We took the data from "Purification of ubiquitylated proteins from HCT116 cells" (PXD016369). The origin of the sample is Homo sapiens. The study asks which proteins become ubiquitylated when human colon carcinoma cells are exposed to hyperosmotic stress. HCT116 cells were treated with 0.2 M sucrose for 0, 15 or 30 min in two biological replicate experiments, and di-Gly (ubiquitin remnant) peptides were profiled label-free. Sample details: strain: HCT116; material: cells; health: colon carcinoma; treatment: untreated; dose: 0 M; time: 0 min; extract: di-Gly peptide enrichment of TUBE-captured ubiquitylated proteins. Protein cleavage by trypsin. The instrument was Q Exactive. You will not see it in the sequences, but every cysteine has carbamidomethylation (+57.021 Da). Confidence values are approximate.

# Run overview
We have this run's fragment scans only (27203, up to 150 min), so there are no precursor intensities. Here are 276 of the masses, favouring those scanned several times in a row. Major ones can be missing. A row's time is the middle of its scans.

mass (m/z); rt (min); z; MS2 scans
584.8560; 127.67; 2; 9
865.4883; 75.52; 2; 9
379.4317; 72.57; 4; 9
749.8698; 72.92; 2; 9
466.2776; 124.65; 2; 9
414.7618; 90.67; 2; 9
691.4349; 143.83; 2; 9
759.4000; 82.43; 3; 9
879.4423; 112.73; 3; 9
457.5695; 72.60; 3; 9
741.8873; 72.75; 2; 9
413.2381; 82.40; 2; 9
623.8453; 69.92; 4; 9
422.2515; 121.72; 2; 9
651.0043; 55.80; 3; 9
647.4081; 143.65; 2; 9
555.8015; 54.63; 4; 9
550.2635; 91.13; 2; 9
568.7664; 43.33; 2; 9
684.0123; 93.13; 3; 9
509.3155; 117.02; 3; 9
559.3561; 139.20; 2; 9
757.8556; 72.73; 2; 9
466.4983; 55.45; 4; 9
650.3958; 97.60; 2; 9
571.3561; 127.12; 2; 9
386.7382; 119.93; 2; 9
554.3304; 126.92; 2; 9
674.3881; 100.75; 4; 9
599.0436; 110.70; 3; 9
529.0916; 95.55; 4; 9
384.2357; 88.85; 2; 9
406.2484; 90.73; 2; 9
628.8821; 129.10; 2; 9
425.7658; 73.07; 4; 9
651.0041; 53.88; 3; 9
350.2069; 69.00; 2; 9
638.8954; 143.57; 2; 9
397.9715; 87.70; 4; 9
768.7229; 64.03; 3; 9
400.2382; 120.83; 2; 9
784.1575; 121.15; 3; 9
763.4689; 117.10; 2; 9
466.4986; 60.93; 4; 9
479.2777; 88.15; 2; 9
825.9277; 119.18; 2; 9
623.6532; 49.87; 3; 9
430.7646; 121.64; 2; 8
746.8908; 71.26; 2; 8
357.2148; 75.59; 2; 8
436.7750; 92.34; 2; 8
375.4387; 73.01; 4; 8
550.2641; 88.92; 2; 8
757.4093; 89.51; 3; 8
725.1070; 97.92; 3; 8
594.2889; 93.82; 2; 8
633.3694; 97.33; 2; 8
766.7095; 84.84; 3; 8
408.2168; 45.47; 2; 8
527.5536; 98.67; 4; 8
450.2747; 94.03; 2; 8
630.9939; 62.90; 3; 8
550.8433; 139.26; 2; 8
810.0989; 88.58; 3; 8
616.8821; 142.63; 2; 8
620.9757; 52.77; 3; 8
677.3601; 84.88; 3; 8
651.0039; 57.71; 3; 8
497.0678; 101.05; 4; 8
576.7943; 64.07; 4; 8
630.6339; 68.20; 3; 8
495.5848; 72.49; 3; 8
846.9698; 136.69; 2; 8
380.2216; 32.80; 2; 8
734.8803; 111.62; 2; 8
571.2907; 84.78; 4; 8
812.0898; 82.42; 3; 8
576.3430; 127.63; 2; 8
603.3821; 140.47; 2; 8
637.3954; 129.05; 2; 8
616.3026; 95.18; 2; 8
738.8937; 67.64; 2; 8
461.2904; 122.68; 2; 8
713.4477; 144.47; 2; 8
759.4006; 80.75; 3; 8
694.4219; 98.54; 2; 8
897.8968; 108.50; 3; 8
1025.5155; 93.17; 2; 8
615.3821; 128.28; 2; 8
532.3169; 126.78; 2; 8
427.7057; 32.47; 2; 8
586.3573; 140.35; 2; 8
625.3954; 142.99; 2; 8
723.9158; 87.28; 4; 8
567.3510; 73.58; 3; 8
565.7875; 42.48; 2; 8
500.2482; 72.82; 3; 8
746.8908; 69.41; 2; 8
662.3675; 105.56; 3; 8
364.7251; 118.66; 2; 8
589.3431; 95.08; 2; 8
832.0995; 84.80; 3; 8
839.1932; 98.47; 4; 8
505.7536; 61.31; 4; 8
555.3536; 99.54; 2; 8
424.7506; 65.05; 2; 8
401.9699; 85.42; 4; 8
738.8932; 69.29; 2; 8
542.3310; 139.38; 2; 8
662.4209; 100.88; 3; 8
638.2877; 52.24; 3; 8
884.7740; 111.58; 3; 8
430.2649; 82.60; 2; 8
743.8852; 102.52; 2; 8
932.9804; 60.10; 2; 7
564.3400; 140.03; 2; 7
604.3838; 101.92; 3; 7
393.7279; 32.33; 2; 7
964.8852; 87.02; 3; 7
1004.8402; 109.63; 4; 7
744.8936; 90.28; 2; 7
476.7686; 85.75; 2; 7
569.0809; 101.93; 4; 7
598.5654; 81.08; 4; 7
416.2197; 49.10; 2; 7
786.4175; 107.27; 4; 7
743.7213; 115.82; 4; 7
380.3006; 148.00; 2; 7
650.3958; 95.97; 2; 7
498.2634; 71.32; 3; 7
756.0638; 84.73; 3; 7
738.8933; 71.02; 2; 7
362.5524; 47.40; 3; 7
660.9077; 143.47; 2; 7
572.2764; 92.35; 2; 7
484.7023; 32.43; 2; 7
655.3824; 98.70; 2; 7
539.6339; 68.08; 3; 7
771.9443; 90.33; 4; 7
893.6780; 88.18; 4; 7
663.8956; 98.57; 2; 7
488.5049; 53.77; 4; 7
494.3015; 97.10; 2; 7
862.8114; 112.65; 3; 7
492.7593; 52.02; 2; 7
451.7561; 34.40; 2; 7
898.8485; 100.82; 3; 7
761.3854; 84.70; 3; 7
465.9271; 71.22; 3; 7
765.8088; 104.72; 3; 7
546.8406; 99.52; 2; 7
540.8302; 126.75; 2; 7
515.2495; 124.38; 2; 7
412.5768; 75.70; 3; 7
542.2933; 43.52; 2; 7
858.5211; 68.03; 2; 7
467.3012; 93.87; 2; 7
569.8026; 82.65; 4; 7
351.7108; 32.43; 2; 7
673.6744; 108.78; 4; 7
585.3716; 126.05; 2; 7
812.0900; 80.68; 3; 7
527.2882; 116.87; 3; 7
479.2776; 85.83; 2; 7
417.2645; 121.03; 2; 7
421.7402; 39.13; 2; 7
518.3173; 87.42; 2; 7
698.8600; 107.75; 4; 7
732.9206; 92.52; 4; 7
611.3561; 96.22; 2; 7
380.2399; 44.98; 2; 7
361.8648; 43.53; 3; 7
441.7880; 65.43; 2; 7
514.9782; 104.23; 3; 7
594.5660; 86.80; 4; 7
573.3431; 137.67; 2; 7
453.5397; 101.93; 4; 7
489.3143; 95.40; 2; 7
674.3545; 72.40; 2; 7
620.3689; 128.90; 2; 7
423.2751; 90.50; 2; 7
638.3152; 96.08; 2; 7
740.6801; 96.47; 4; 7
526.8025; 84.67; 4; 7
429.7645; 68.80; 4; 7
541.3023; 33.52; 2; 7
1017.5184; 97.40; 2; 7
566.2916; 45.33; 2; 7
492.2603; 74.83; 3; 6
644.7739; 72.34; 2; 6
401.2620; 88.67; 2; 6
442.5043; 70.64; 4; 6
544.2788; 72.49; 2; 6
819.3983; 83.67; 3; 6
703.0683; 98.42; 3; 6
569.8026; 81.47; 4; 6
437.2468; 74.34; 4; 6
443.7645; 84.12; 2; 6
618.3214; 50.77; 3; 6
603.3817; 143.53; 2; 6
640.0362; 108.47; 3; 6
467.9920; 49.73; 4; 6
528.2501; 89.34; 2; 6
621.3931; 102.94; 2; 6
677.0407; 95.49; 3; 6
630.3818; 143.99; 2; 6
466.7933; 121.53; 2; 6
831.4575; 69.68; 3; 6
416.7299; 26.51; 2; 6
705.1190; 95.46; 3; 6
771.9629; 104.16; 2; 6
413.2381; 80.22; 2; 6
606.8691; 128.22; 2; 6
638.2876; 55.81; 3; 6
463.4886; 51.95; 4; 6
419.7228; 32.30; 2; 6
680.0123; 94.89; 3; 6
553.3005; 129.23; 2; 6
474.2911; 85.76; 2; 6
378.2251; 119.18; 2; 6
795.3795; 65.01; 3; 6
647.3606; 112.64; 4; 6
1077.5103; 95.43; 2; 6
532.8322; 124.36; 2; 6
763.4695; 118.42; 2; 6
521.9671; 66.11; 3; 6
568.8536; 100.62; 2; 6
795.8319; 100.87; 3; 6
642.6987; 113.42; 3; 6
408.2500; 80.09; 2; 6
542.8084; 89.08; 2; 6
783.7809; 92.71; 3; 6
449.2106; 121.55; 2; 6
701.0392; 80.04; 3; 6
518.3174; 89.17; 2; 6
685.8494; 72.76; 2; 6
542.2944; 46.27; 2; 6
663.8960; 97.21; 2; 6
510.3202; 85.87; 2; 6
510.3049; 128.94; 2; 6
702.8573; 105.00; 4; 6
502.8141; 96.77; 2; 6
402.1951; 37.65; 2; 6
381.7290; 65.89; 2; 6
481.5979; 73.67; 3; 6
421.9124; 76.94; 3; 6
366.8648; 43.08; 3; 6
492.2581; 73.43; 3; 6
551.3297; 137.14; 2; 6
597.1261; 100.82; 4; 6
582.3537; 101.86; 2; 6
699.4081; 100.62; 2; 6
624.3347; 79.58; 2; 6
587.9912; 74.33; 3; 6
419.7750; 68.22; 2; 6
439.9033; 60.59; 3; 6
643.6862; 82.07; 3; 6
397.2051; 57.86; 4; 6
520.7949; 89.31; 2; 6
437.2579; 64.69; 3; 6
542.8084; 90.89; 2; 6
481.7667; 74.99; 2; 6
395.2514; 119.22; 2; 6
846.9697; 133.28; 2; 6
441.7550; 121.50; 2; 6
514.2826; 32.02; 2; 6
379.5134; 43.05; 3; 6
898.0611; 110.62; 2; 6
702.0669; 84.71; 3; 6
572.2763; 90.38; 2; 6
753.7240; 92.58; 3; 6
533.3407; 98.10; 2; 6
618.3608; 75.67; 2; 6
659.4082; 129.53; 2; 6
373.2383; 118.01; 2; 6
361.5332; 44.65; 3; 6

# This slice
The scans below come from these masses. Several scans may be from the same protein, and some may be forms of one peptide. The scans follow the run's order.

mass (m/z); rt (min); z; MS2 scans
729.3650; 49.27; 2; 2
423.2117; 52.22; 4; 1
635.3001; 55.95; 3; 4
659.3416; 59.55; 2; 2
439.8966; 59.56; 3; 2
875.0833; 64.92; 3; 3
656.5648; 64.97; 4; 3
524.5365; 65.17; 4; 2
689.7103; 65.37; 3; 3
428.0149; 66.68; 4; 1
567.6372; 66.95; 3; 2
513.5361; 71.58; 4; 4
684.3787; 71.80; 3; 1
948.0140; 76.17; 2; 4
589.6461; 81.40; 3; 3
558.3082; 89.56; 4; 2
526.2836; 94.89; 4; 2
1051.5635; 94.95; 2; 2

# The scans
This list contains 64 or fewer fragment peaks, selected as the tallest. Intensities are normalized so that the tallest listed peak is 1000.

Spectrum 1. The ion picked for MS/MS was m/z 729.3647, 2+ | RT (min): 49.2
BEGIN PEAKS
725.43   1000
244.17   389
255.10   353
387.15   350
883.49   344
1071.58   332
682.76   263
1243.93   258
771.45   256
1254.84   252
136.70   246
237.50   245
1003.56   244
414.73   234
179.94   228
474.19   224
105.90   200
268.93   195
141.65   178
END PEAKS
Assignment: [+42.0106]-TENSTSAPAAK[+114.0429]PK
Confidence: 90%
From: Histone H1.0 (H1-0, P07305)
Assignments: [(244.17, "y2+"), (725.43, "y6+"), (883.49, "y8+"), (1071.58, "y10+"), (387.15, "b3+"), (474.19, "b4+"), (255.10, "b2-H2O+")]

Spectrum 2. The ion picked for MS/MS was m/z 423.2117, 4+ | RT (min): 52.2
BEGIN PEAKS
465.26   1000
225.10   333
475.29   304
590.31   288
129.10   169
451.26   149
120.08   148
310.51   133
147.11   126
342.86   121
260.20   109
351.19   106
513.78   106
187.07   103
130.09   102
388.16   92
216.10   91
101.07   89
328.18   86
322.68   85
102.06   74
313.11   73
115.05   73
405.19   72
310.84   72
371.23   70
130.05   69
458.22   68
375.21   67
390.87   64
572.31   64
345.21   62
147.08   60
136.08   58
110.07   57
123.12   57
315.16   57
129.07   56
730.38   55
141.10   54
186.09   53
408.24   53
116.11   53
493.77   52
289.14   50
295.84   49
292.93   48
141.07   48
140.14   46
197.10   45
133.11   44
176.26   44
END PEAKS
Assignment: SHYK[+114.0429]VGENADSQIK
Confidence: 99%
From: Histone H1.0 (H1-0, P07305)
Assignments: [(147.11, "y1+"), (260.20, "y2+"), (475.29, "y4+"), (590.31, "y5+"), (225.10, "b2+"), (388.16, "b3+"), (458.22, "b7++"), (129.10, "y1-H2O+"), (130.09, "y1-NH3+"), (371.23, "y3-NH3+"), (572.31, "y5-H2O+"), (197.10, "a2+"), (101.07, "Imm-Q"), (102.06, "Imm-E"), (110.07, "Imm-H"), (136.08, "Imm-Y")]

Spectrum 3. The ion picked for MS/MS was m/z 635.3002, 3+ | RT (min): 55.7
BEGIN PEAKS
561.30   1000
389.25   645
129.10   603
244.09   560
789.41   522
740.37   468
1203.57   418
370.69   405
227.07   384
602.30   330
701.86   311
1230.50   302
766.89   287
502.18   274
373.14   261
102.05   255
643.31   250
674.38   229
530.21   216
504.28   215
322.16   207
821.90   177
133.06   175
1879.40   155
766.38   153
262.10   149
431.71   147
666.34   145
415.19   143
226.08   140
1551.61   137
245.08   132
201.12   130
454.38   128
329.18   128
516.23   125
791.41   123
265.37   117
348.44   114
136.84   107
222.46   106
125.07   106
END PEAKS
Assignment: [+42.0106]-SDQEAKPSTEDLGDK[+114.0429]K
Confidence: 98%
From: Small ubiquitin-related modifier 1 (SUMO1, P63165)
Assignments: [(389.25, "y2+"), (504.28, "y3+"), (561.30, "y4+"), (674.38, "y5+"), (789.41, "y6+"), (1203.57, "y10+"), (602.30, "y10++"), (666.34, "y11++"), (701.86, "y12++"), (766.38, "y13++"), (245.08, "b2+"), (373.14, "b3+"), (502.18, "b4+"), (1230.50, "b11+"), (129.10, "y1-H2O+"), (329.18, "y5-NH3++"), (821.90, "y14-NH3++"), (227.07, "b2-H2O+"), (102.05, "a1+"), (244.09, "internal DQ"), (415.19, "internal GDK[+114.0429]"), (530.21, "internal PSTED")]

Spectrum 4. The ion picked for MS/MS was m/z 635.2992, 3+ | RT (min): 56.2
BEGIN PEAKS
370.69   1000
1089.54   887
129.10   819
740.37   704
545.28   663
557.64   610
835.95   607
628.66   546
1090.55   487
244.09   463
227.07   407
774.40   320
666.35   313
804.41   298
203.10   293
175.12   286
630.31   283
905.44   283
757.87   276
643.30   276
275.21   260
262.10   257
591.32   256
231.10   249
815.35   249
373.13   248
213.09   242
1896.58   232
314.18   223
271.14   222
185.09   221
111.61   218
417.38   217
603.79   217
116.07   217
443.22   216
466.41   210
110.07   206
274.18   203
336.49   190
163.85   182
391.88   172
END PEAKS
Assignment: [+42.0106]-SDQEAK[+114.0429]PSTEDLGDKK
Confidence: 90%
From: Small ubiquitin-related modifier 1 (SUMO1, P63165)
Assignments: [(275.21, "y2+"), (804.41, "y7+"), (905.44, "y8+"), (1089.54, "y10+"), (545.28, "y10++"), (666.35, "y11++"), (373.13, "b3+"), (815.35, "b6+"), (129.10, "y1-H2O+"), (757.87, "y13-NH3++"), (227.07, "b2-H2O+"), (443.22, "internal EAK[+114.0429]")]

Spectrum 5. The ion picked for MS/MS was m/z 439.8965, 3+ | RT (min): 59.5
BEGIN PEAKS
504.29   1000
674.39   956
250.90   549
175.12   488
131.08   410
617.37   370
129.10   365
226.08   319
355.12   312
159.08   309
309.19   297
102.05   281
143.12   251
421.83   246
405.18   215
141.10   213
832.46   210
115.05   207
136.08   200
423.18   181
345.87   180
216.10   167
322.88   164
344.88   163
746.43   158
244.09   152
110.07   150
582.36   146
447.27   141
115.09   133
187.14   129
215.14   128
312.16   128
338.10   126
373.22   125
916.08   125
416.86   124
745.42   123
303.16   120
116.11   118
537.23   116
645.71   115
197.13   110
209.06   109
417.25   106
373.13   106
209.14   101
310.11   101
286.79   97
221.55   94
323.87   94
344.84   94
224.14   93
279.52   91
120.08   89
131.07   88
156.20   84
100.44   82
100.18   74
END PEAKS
Assignment: ENELSAGLSK[+114.0429]R
Confidence: 99%
From: Geminin (GMNN, O75496)
Assignments: [(175.12, "y1+"), (417.25, "y2+"), (504.29, "y3+"), (617.37, "y4+"), (309.19, "y4++"), (674.39, "y5+"), (745.42, "y6+"), (373.22, "y6++"), (832.46, "y7+"), (244.09, "b2+"), (373.13, "b3+"), (226.08, "b2-H2O+"), (355.12, "b3-H2O+"), (102.05, "a1+"), (216.10, "a2+"), (131.08, "internal SA-CO"), (159.08, "internal SA")]

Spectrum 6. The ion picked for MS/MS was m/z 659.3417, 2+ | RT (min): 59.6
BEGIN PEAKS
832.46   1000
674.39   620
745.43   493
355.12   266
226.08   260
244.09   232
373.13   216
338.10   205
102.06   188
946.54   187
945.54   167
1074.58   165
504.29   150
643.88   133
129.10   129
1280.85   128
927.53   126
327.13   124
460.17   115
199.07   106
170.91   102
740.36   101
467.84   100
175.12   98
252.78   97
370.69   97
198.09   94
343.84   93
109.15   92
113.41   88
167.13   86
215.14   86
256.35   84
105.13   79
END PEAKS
The same neutral mass as scan 5, in a different charge state and at about the same time. The peaks in common include that scan's b2+, b3+, y1+, y3+, y5+, y6+ and y7+.
Assignment: ENELSAGLSK[+114.0429]R
Confidence: 99%
From: Geminin (GMNN, O75496)
Assignments: [(175.12, "y1+"), (504.29, "y3+"), (674.39, "y5+"), (745.43, "y6+"), (832.46, "y7+"), (945.54, "y8+"), (1074.58, "y9+"), (244.09, "b2+"), (373.13, "b3+"), (927.53, "y8-H2O+"), (226.08, "b2-H2O+"), (355.12, "b3-H2O+"), (102.06, "a1+"), (946.54, "y8+ 13C")]

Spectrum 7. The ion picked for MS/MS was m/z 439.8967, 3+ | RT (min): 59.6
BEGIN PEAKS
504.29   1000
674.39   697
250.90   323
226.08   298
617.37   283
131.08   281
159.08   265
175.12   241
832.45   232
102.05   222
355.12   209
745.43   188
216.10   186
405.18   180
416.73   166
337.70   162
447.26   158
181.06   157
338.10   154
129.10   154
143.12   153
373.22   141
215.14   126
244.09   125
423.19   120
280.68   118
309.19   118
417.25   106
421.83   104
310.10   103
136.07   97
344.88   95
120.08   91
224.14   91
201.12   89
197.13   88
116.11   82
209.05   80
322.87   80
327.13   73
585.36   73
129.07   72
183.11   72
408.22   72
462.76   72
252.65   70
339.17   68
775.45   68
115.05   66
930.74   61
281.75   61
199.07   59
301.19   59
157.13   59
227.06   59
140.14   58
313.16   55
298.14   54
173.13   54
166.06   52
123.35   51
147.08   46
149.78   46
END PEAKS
Same neutral mass as scan 6, at another charge and at about the same time. The peaks in common include scan 6's b2+, y1+, y3+, y5+, y6+ and y7+.
Assignment: ENELSAGLSK[+114.0429]R
Confidence: 99%
From: Geminin (GMNN, O75496)
Assignments: [(175.12, "y1+"), (417.25, "y2+"), (504.29, "y3+"), (252.65, "y3++"), (617.37, "y4+"), (309.19, "y4++"), (674.39, "y5+"), (337.70, "y5++"), (745.43, "y6+"), (373.22, "y6++"), (832.45, "y7+"), (416.73, "y7++"), (244.09, "b2+"), (408.22, "y7-NH3++"), (226.08, "b2-H2O+"), (227.06, "b2-NH3+"), (355.12, "b3-H2O+"), (102.05, "a1+"), (216.10, "a2+"), (129.07, "internal AG"), (131.08, "internal SA-CO"), (159.08, "internal SA"), (173.13, "internal LS-CO"), (183.11, "internal LS-H2O"), (201.12, "internal LS")]

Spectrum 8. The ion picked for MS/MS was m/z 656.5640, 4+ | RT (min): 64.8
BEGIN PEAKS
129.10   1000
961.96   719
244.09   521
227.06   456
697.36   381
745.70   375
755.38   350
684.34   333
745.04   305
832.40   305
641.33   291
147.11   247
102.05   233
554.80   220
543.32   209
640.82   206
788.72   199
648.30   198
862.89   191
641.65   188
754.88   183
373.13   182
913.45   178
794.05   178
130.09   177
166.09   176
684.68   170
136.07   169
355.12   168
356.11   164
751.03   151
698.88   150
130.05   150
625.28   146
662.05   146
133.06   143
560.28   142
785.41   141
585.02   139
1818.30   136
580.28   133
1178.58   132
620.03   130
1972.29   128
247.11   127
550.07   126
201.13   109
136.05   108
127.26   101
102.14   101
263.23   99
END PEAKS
Assignment: [+42.0106]-SDQEAKPSTEDLGDK[+114.0429]KEGEYIK
Confidence: 60%
Alternative assignments: [+42.0106]-SDQEAKPSTEDLGDKK[+114.0429]EGEYIK (prob. 40%)
These differ only in where the modification sits.
From: Small ubiquitin-related modifier 1 (SUMO1, P63165)
Assignments, assuming the first: [(147.11, "y1+"), (554.80, "y8++"), (640.82, "y10++"), (697.36, "y11++"), (754.88, "y12++"), (580.28, "y14+++"), (913.45, "y15++"), (961.96, "y16++"), (641.65, "y16+++"), (684.34, "y17+++"), (751.03, "y19+++"), (130.05, "b1+"), (373.13, "b3+"), (129.10, "y1-H2O+"), (130.09, "y1-NH3+"), (227.06, "b2-H2O+"), (355.12, "b3-H2O+"), (356.11, "b3-NH3+"), (102.05, "a1+"), (244.09, "internal DQ"), (136.07, "Imm-Y"), (641.33, "y10++ 13C")]

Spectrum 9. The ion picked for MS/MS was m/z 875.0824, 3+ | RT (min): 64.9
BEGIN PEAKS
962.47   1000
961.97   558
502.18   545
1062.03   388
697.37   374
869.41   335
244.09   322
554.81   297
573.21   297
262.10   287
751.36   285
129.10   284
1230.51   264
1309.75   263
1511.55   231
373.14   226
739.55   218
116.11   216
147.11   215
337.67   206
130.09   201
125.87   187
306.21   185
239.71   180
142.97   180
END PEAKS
Assignment: [+42.0106]-SDQEAKPSTEDLGDK[+114.0429]KEGEYIK
Confidence: 50%
Alternative assignments: [+42.0106]-SDQEAKPSTEDLGDKK[+114.0429]EGEYIK (prob. 40%)
These differ only in where the modification sits.
From: Small ubiquitin-related modifier 1 (SUMO1, P63165)
Assignments, assuming the first: [(147.11, "y1+"), (554.81, "y8++"), (697.37, "y11++"), (961.97, "y16++"), (373.14, "b3+"), (502.18, "b4+"), (573.21, "b5+"), (1230.51, "b11+"), (129.10, "y1-H2O+"), (130.09, "y1-NH3+"), (869.41, "precursor-NH3+++"), (244.09, "internal DQ"), (962.47, "y16++ 13C")]

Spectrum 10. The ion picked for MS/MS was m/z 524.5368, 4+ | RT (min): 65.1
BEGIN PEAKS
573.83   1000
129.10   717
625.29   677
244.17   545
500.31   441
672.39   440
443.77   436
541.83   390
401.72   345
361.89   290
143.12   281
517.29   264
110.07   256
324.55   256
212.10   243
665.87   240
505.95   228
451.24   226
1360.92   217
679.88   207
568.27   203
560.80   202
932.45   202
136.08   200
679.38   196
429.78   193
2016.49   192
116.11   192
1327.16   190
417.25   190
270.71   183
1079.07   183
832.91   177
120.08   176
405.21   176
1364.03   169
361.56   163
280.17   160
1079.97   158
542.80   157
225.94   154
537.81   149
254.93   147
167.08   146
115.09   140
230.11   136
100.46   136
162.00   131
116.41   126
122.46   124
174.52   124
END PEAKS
Assignment: RRFKGQILM[+15.9949]PNIGYGSNK
Confidence: 90%
From: Large ribosomal subunit protein eL32 (RPL32, P62910)
Assignments: [(405.21, "y4+"), (568.27, "y5+"), (625.29, "y6+"), (443.77, "b7++"), (500.31, "b8++"), (573.83, "b9++"), (679.38, "b11++"), (129.10, "y1-H2O+"), (932.45, "y9-NH3+"), (120.08, "Imm-F"), (136.08, "Imm-Y"), (679.88, "b11++ 13C")]

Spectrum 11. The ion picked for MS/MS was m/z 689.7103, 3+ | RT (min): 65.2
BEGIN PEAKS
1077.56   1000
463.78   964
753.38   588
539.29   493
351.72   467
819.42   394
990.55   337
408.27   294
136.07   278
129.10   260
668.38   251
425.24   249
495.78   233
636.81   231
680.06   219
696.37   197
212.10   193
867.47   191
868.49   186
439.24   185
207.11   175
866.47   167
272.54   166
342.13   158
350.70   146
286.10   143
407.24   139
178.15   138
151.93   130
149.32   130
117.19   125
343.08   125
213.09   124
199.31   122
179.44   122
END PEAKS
Assignment: RFKGQILM[+15.9949]PNIGYGSNKK
Confidence: 60%
From: Large ribosomal subunit protein eL32 (RPL32, P62910), if the peptide is right
Assignments: [(696.37, "y6+"), (753.38, "y7+"), (866.47, "y8+"), (1077.56, "y10+"), (539.29, "y10++"), (990.55, "b8+"), (495.78, "b8++"), (129.10, "y1-H2O+"), (668.38, "precursor-CH4SO+++"), (136.07, "Imm-Y")]

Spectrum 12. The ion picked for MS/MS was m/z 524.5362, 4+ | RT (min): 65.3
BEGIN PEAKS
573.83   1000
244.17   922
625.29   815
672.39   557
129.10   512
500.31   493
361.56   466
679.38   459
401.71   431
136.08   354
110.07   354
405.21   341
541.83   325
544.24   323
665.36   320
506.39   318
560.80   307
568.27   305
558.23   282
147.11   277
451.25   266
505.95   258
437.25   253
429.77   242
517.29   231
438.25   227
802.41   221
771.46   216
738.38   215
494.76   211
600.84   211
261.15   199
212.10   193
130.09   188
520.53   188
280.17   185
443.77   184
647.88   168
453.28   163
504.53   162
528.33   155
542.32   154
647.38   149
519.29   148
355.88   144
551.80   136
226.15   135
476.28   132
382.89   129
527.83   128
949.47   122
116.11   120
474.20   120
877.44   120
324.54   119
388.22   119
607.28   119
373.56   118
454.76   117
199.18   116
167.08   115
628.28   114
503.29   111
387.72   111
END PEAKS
The same precursor as scan 10 and at about the same time. Shared peaks include scan 10's b7++, b8++, b9++, b11++, y4+, y5+ and y6+.
Assignment: RRFKGQILM[+15.9949]PNIGYGSNK
Confidence: 99%
From: Large ribosomal subunit protein eL32 (RPL32, P62910)
Assignments: [(147.11, "y1+"), (261.15, "y2+"), (405.21, "y4+"), (568.27, "y5+"), (625.29, "y6+"), (738.38, "y7+"), (949.47, "y9+"), (443.77, "b7++"), (500.31, "b8++"), (573.83, "b9++"), (382.89, "b9+++"), (679.38, "b11++"), (129.10, "y1-H2O+"), (130.09, "y1-NH3+"), (607.28, "y6-H2O+"), (136.08, "Imm-Y")]

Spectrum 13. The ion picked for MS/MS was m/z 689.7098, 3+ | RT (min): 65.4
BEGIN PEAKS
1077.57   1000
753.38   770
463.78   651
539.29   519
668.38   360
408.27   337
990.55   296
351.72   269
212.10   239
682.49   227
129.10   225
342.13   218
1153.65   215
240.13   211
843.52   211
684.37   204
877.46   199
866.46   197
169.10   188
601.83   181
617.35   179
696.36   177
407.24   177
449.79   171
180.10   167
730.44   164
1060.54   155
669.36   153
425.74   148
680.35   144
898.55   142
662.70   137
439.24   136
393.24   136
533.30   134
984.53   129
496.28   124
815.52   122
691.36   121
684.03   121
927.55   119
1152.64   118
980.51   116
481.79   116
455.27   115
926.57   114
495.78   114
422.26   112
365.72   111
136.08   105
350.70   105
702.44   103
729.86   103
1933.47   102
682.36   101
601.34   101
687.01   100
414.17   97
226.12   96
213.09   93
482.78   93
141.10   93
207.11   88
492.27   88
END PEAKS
Assignment: RFKGQILM[+15.9949]PNIGYGSNKK
Confidence: 99%
From: Large ribosomal subunit protein eL32 (RPL32, P62910)
Assignments: [(533.30, "y5+"), (696.36, "y6+"), (753.38, "y7+"), (866.46, "y8+"), (980.51, "y9+"), (1077.57, "y10+"), (539.29, "y10++"), (669.36, "y12++"), (617.35, "b5+"), (730.44, "b6+"), (365.72, "b6++"), (843.52, "b7+"), (422.26, "b7++"), (990.55, "b8+"), (495.78, "b8++"), (601.34, "b10++"), (129.10, "y1-H2O+"), (1060.54, "y10-NH3+"), (702.44, "a6+"), (815.52, "a7+"), (668.38, "precursor-CH4SO+++"), (684.03, "precursor-NH3+++"), (136.08, "Imm-Y"), (496.28, "b8++ 13C"), (684.37, "precursor-NH3+++ 13C")]

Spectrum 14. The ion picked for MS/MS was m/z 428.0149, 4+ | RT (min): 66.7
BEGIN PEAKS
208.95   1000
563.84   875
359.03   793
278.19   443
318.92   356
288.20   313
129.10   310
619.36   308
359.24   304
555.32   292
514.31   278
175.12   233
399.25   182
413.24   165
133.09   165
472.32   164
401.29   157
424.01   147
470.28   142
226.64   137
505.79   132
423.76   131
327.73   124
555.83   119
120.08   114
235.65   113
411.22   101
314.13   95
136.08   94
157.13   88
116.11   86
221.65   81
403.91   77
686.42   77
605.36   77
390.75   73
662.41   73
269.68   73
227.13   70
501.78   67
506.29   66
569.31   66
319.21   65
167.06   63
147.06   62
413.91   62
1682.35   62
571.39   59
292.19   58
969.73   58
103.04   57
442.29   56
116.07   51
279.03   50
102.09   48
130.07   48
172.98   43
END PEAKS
Assignment: NRKAIVERAAQLAIR
Confidence: 90%
From: Large ribosomal subunit protein eL32 (RPL32, P62910)
Assignments: [(175.12, "y1+"), (288.20, "y2+"), (359.24, "y3+"), (472.32, "y4+"), (514.31, "y9++"), (563.84, "y10++"), (399.25, "b3+"), (470.28, "b4+"), (235.65, "b4++"), (292.19, "b5++"), (619.36, "b11++"), (413.24, "b11+++"), (505.79, "y9-NH3++"), (226.64, "b4-H2O++"), (227.13, "b4-NH3++"), (442.29, "a4+"), (423.76, "precursor-NH3++++"), (424.01, "precursor-NH3++++ 13C")]

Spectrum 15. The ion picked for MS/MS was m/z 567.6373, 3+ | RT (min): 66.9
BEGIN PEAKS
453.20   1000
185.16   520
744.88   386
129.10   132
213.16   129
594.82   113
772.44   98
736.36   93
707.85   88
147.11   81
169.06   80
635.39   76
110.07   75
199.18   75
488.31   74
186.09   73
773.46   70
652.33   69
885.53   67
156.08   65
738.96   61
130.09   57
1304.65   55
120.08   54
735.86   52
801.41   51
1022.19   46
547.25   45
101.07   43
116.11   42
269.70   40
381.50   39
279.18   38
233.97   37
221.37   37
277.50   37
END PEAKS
Assignment: VIGQDSSEIHFK[+114.0429]VK
Confidence: 99%
From: Small ubiquitin-related modifier 1 (SUMO1, P63165) (or a close relative)
Assignments: [(147.11, "y1+"), (488.31, "y3+"), (635.39, "y4+"), (772.44, "y5+"), (885.53, "y6+"), (594.82, "y9++"), (652.33, "y10++"), (744.88, "y12++"), (801.41, "y13++"), (213.16, "b2+"), (129.10, "y1-H2O+"), (130.09, "y1-NH3+"), (707.85, "y11-NH3++"), (735.86, "y12-H2O++"), (736.36, "y12-NH3++"), (185.16, "a2+"), (186.09, "internal GQ"), (101.07, "Imm-Q"), (110.07, "Imm-H"), (120.08, "Imm-F")]

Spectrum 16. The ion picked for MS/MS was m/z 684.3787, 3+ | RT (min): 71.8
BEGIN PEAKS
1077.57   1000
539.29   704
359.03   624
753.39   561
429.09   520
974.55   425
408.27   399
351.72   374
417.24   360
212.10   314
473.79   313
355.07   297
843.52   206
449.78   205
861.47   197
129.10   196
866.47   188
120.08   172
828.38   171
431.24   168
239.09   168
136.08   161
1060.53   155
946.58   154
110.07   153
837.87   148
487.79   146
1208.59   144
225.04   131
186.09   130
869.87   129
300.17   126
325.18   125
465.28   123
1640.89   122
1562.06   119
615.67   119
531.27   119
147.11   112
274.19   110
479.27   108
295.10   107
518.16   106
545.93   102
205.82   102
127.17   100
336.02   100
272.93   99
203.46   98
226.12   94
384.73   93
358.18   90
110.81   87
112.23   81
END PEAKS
Relative to scan 13, the neutral mass is about 15.99 Da lighter. Shared peaks include scan 13's b7+, y7+, y8+, y10+ and y10++. Shifted by that mass, divided by the ion's charge: scan 13's b8+ to 974.55, b8++ to 487.79.
Assignment: RFKGQILMPNIGYGSNKK
Confidence: 90%
From: Large ribosomal subunit protein eL32 (RPL32, P62910)
Assignments: [(147.11, "y1+"), (753.39, "y7+"), (866.47, "y8+"), (1077.57, "y10+"), (539.29, "y10++"), (1208.59, "y11+"), (843.52, "b7+"), (974.55, "b8+"), (487.79, "b8++"), (129.10, "y1-H2O+"), (1060.53, "y10-NH3+"), (479.27, "b8-NH3++"), (325.18, "internal PNI"), (120.08, "Imm-F"), (136.08, "Imm-Y")]

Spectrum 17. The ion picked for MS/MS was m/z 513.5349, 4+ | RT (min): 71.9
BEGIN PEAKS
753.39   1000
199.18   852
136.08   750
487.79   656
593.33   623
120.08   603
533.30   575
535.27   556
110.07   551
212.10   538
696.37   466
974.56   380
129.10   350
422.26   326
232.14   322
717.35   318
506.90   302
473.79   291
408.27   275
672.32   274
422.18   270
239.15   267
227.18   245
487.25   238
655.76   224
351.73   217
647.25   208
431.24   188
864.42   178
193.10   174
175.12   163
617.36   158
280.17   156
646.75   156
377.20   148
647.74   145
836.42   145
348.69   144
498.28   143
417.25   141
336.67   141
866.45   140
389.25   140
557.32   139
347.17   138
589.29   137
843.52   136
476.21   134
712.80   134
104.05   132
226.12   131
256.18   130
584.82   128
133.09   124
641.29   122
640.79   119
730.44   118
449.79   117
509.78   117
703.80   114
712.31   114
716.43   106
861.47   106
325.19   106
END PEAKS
Same neutral mass as scan 16, in a different charge state and at about the same time. Shared peaks include scan 16's b7+, b8+, b8++ and y7+.
Assignment: RFKGQILMPNIGYGSNKK
Confidence: 99%
From: Large ribosomal subunit protein eL32 (RPL32, P62910)
Assignments: [(389.25, "y3+"), (533.30, "y5+"), (696.37, "y6+"), (348.69, "y6++"), (753.39, "y7+"), (377.20, "y7++"), (617.36, "b5+"), (730.44, "b6+"), (843.52, "b7+"), (422.26, "b7++"), (974.56, "b8+"), (487.79, "b8++"), (593.33, "b10++"), (129.10, "y1-H2O+"), (584.82, "b10-NH3++"), (325.19, "internal PNI"), (104.05, "Imm-M"), (120.08, "Imm-F"), (136.08, "Imm-Y")]

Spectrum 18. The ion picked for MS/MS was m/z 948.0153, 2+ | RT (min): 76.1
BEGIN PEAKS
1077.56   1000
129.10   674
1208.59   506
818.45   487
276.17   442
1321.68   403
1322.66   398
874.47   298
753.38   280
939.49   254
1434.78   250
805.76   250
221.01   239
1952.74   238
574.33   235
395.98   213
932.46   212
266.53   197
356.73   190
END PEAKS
Relative to scan 17, the neutral mass is about 156.09 Da lighter. The peaks in common include scan 17's y7+. Moved by the same mass: scan 17's b6+ to 574.33 (b5+ here), b8+ to 818.45 (b7+ here).
Assignment: FKGQILMPNIGYGSNKK
Confidence: 90%
From: Large ribosomal subunit protein eL32 (RPL32, P62910)
Assignments: [(753.38, "y7+"), (1077.56, "y10+"), (1208.59, "y11+"), (1321.68, "y12+"), (874.47, "y16++"), (276.17, "b2+"), (574.33, "b5+"), (818.45, "b7+"), (129.10, "y1-H2O+"), (939.49, "precursor-NH3++")]

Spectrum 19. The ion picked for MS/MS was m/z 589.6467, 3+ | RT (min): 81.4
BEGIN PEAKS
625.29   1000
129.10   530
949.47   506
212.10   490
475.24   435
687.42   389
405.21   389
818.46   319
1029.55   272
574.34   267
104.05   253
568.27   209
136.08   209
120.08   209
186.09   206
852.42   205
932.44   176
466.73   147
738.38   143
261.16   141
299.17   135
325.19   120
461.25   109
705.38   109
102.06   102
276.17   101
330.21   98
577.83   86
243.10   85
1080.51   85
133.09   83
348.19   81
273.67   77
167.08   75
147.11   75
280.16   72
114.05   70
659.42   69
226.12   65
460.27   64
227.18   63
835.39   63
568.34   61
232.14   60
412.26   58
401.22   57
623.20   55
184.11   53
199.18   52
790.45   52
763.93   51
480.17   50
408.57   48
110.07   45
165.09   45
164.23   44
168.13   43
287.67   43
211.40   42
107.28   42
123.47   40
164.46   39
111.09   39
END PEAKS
Compared with scan 18, the neutral mass is about 128.10 Da lighter. The peaks in common include that scan's b2+, b5+ and b7+. Moved by the same mass: that scan's y7+ to 625.29 (y6+ here), y10+ to 949.47 (y9+ here), y11+ to 1080.51 (y10+ here).
Assignment: FKGQILMPNIGYGSNK
Confidence: 99%
From: Large ribosomal subunit protein eL32 (RPL32, P62910)
Assignments: [(147.11, "y1+"), (261.16, "y2+"), (348.19, "y3+"), (405.21, "y4+"), (568.27, "y5+"), (625.29, "y6+"), (738.38, "y7+"), (852.42, "y8+"), (949.47, "y9+"), (475.24, "y9++"), (1080.51, "y10+"), (276.17, "b2+"), (461.25, "b4+"), (574.34, "b5+"), (287.67, "b5++"), (687.42, "b6+"), (818.46, "b7+"), (1029.55, "b9+"), (129.10, "y1-H2O+"), (835.39, "y8-NH3+"), (932.44, "y9-NH3+"), (466.73, "y9-NH3++"), (401.22, "b7-NH3++"), (659.42, "a6+"), (184.11, "internal PN-CO"), (186.09, "internal GQ"), (199.18, "internal IL-CO"), (212.10, "internal PN"), (227.18, "internal IL"), (299.17, "internal GQI"), (325.19, "internal PNI"), (412.26, "internal GQIL"), (104.05, "Imm-M"), (120.08, "Imm-F"), (136.08, "Imm-Y")]

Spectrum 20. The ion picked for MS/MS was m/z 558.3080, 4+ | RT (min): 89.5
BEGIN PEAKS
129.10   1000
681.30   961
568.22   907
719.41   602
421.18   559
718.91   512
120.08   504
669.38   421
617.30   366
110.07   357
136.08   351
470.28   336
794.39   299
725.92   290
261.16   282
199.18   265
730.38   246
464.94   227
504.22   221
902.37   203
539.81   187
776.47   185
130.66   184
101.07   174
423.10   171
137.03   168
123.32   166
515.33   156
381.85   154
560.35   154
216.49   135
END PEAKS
Assignment: KFLVHNVKELEVLLM[+15.9949]CNK
Confidence: 90%
From: Large ribosomal subunit protein eL32 (RPL32, P62910)
Assignments: [(261.16, "y2+"), (421.18, "y3+"), (568.22, "y4+"), (681.30, "y5+"), (794.39, "y6+"), (669.38, "b11++"), (718.91, "b12++"), (129.10, "y1-H2O+"), (504.22, "y4-CH4SO+"), (617.30, "y5-CH4SO+"), (539.81, "b9-NH3++"), (110.07, "Imm-H"), (120.08, "Imm-F"), (719.41, "b12++ 13C")]

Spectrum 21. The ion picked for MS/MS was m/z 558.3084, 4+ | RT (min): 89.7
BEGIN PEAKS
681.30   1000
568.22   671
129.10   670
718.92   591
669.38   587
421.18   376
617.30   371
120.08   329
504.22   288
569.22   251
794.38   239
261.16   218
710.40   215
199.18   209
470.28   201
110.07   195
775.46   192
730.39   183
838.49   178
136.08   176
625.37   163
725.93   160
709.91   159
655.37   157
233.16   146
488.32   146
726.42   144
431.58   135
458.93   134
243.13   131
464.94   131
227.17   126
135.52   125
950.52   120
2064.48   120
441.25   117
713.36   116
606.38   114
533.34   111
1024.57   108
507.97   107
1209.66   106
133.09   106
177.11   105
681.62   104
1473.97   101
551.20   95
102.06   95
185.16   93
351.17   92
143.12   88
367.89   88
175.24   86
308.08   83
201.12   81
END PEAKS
Same precursor as scan 20 and at about the same time. Shared peaks include scan 20's b11++, b12++, y2+, y3+, y4+, y5+ and y6+.
Assignment: KFLVHNVKELEVLLM[+15.9949]CNK
Confidence: 99%
From: Large ribosomal subunit protein eL32 (RPL32, P62910)
Assignments: [(261.16, "y2+"), (421.18, "y3+"), (568.22, "y4+"), (681.30, "y5+"), (794.38, "y6+"), (488.32, "b4+"), (625.37, "b5+"), (838.49, "b7+"), (669.38, "b11++"), (718.92, "b12++"), (775.46, "b13++"), (129.10, "y1-H2O+"), (504.22, "y4-CH4SO+"), (551.20, "y4-NH3+"), (617.30, "y5-CH4SO+"), (730.39, "y6-CH4SO+"), (709.91, "b12-H2O++"), (710.40, "b12-NH3++"), (199.18, "internal LL-CO"), (227.17, "internal LL"), (243.13, "internal EL"), (351.17, "internal VHN"), (102.06, "Imm-E"), (110.07, "Imm-H"), (120.08, "Imm-F")]

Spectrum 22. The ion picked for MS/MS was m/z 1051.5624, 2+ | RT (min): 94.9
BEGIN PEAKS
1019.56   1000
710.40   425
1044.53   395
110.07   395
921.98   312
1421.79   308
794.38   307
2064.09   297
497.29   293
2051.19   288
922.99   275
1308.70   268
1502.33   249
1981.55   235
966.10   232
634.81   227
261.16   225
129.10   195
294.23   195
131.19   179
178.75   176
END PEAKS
Against scan 21, the neutral mass is about 128.09 Da lighter. Recurring here: that scan's y6+. Shifted by that mass: scan 21's b5+ to 497.29 (b4+ here), b7+ to 710.40 (b6+ here).
Assignment: FLVHNVKELEVLLM[+15.9949]CNK
Confidence: 90%
From: Large ribosomal subunit protein eL32 (RPL32, P62910)
Assignments: [(794.38, "y6+"), (261.16, "b2+"), (497.29, "b4+"), (710.40, "b6+"), (1421.79, "b12+"), (129.10, "y1-H2O+"), (1019.56, "precursor-CH4SO++"), (110.07, "Imm-H")]

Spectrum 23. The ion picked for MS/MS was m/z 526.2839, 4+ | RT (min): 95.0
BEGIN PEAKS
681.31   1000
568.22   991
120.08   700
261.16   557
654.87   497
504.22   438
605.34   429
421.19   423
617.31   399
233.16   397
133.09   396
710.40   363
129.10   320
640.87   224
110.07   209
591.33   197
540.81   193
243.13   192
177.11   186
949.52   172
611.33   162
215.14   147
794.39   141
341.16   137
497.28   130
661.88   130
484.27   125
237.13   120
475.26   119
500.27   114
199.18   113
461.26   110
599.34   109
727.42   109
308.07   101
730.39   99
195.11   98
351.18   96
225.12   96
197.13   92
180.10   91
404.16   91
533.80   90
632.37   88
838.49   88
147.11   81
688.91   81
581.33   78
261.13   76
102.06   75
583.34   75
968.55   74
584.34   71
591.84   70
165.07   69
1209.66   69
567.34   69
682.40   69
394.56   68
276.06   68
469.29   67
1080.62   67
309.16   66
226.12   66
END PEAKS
The same neutral mass as scan 22, in a different charge state and at about the same time. The peaks in common include scan 22's b2+, b4+, b6+ and y6+.
Assignment: FLVHNVKELEVLLM[+15.9949]CNK
Confidence: 99%
From: Large ribosomal subunit protein eL32 (RPL32, P62910)
Assignments: [(147.11, "y1+"), (421.19, "y3+"), (568.22, "y4+"), (681.31, "y5+"), (341.16, "y5++"), (794.39, "y6+"), (261.16, "b2+"), (497.28, "b4+"), (611.33, "b5+"), (710.40, "b6+"), (838.49, "b7+"), (484.27, "b8++"), (1080.62, "b9+"), (540.81, "b9++"), (1209.66, "b10+"), (605.34, "b10++"), (654.87, "b11++"), (129.10, "y1-H2O+"), (404.16, "y3-NH3+"), (504.22, "y4-CH4SO+"), (617.31, "y5-CH4SO+"), (309.16, "y5-CH4SO++"), (730.39, "y6-CH4SO+"), (949.52, "b8-H2O+"), (475.26, "b8-H2O++"), (233.16, "a2+"), (682.40, "a6+"), (215.14, "internal EL-CO"), (225.12, "internal EL-H2O"), (237.13, "internal VH"), (243.13, "internal EL"), (261.13, "internal LM[+15.9949]"), (308.07, "internal M[+15.9949]C"), (351.18, "internal VHN"), (500.27, "internal KELE"), (102.06, "Imm-E"), (110.07, "Imm-H"), (120.08, "Imm-F")]

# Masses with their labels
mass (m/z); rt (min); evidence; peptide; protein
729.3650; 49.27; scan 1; [+42.0106]-TENSTSAPAAK[+114.0429]PK; H1-0
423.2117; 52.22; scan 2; SHYK[+114.0429]VGENADSQIK; H1-0
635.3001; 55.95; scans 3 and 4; [+42.0106]-SDQEAKPSTEDLGDK[+114.0429]K; SUMO1
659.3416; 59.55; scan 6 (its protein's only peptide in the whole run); ENELSAGLSK[+114.0429]R; GMNN (rests on one peptide)
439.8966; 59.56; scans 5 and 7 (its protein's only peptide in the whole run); ENELSAGLSK[+114.0429]R; GMNN (rests on one peptide)
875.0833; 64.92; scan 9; [+42.0106]-SDQEAKPSTEDLGDK[+114.0429]KEGEYIK (site uncertain); SUMO1
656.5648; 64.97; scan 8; [+42.0106]-SDQEAKPSTEDLGDK[+114.0429]KEGEYIK (site uncertain); SUMO1
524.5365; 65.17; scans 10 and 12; RRFKGQILM[+15.9949]PNIGYGSNK; RPL32
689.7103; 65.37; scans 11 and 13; RFKGQILM[+15.9949]PNIGYGSNKK; RPL32
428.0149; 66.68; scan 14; NRKAIVERAAQLAIR; RPL32
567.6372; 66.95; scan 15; VIGQDSSEIHFK[+114.0429]VK; SUMO1 (or a close relative)
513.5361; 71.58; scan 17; RFKGQILMPNIGYGSNKK; RPL32
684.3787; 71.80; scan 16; RFKGQILMPNIGYGSNKK; RPL32
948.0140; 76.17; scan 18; FKGQILMPNIGYGSNKK; RPL32
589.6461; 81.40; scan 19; FKGQILMPNIGYGSNK; RPL32
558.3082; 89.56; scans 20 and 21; KFLVHNVKELEVLLM[+15.9949]CNK; RPL32
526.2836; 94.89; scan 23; FLVHNVKELEVLLM[+15.9949]CNK; RPL32
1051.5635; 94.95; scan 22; FLVHNVKELEVLLM[+15.9949]CNK; RPL32

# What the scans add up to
- Scans 1 and 2: 2 peptides of Histone H1.0 (H1-0, P07305). These scans cover residues 2-14 and 56-69 of its 194 residues.
- Scans 3, 4, 8, 9 and 15: 3 peptides of Small ubiquitin-related modifier 1 (SUMO1, P63165). These scans cover residues 2-23 and 26-39 of its 101 residues. 1 of the peptides could also come from a close relative.
- Scans 10, 12, 13, 14, 16, 17, 18, 19, 20, 21, 22 and 23: 7 peptides of Large ribosomal subunit protein eL32 (RPL32, P62910). These scans cover residues 47-65, 76-93 and 107-121 of its 135 residues. Scan 11 may belong here too.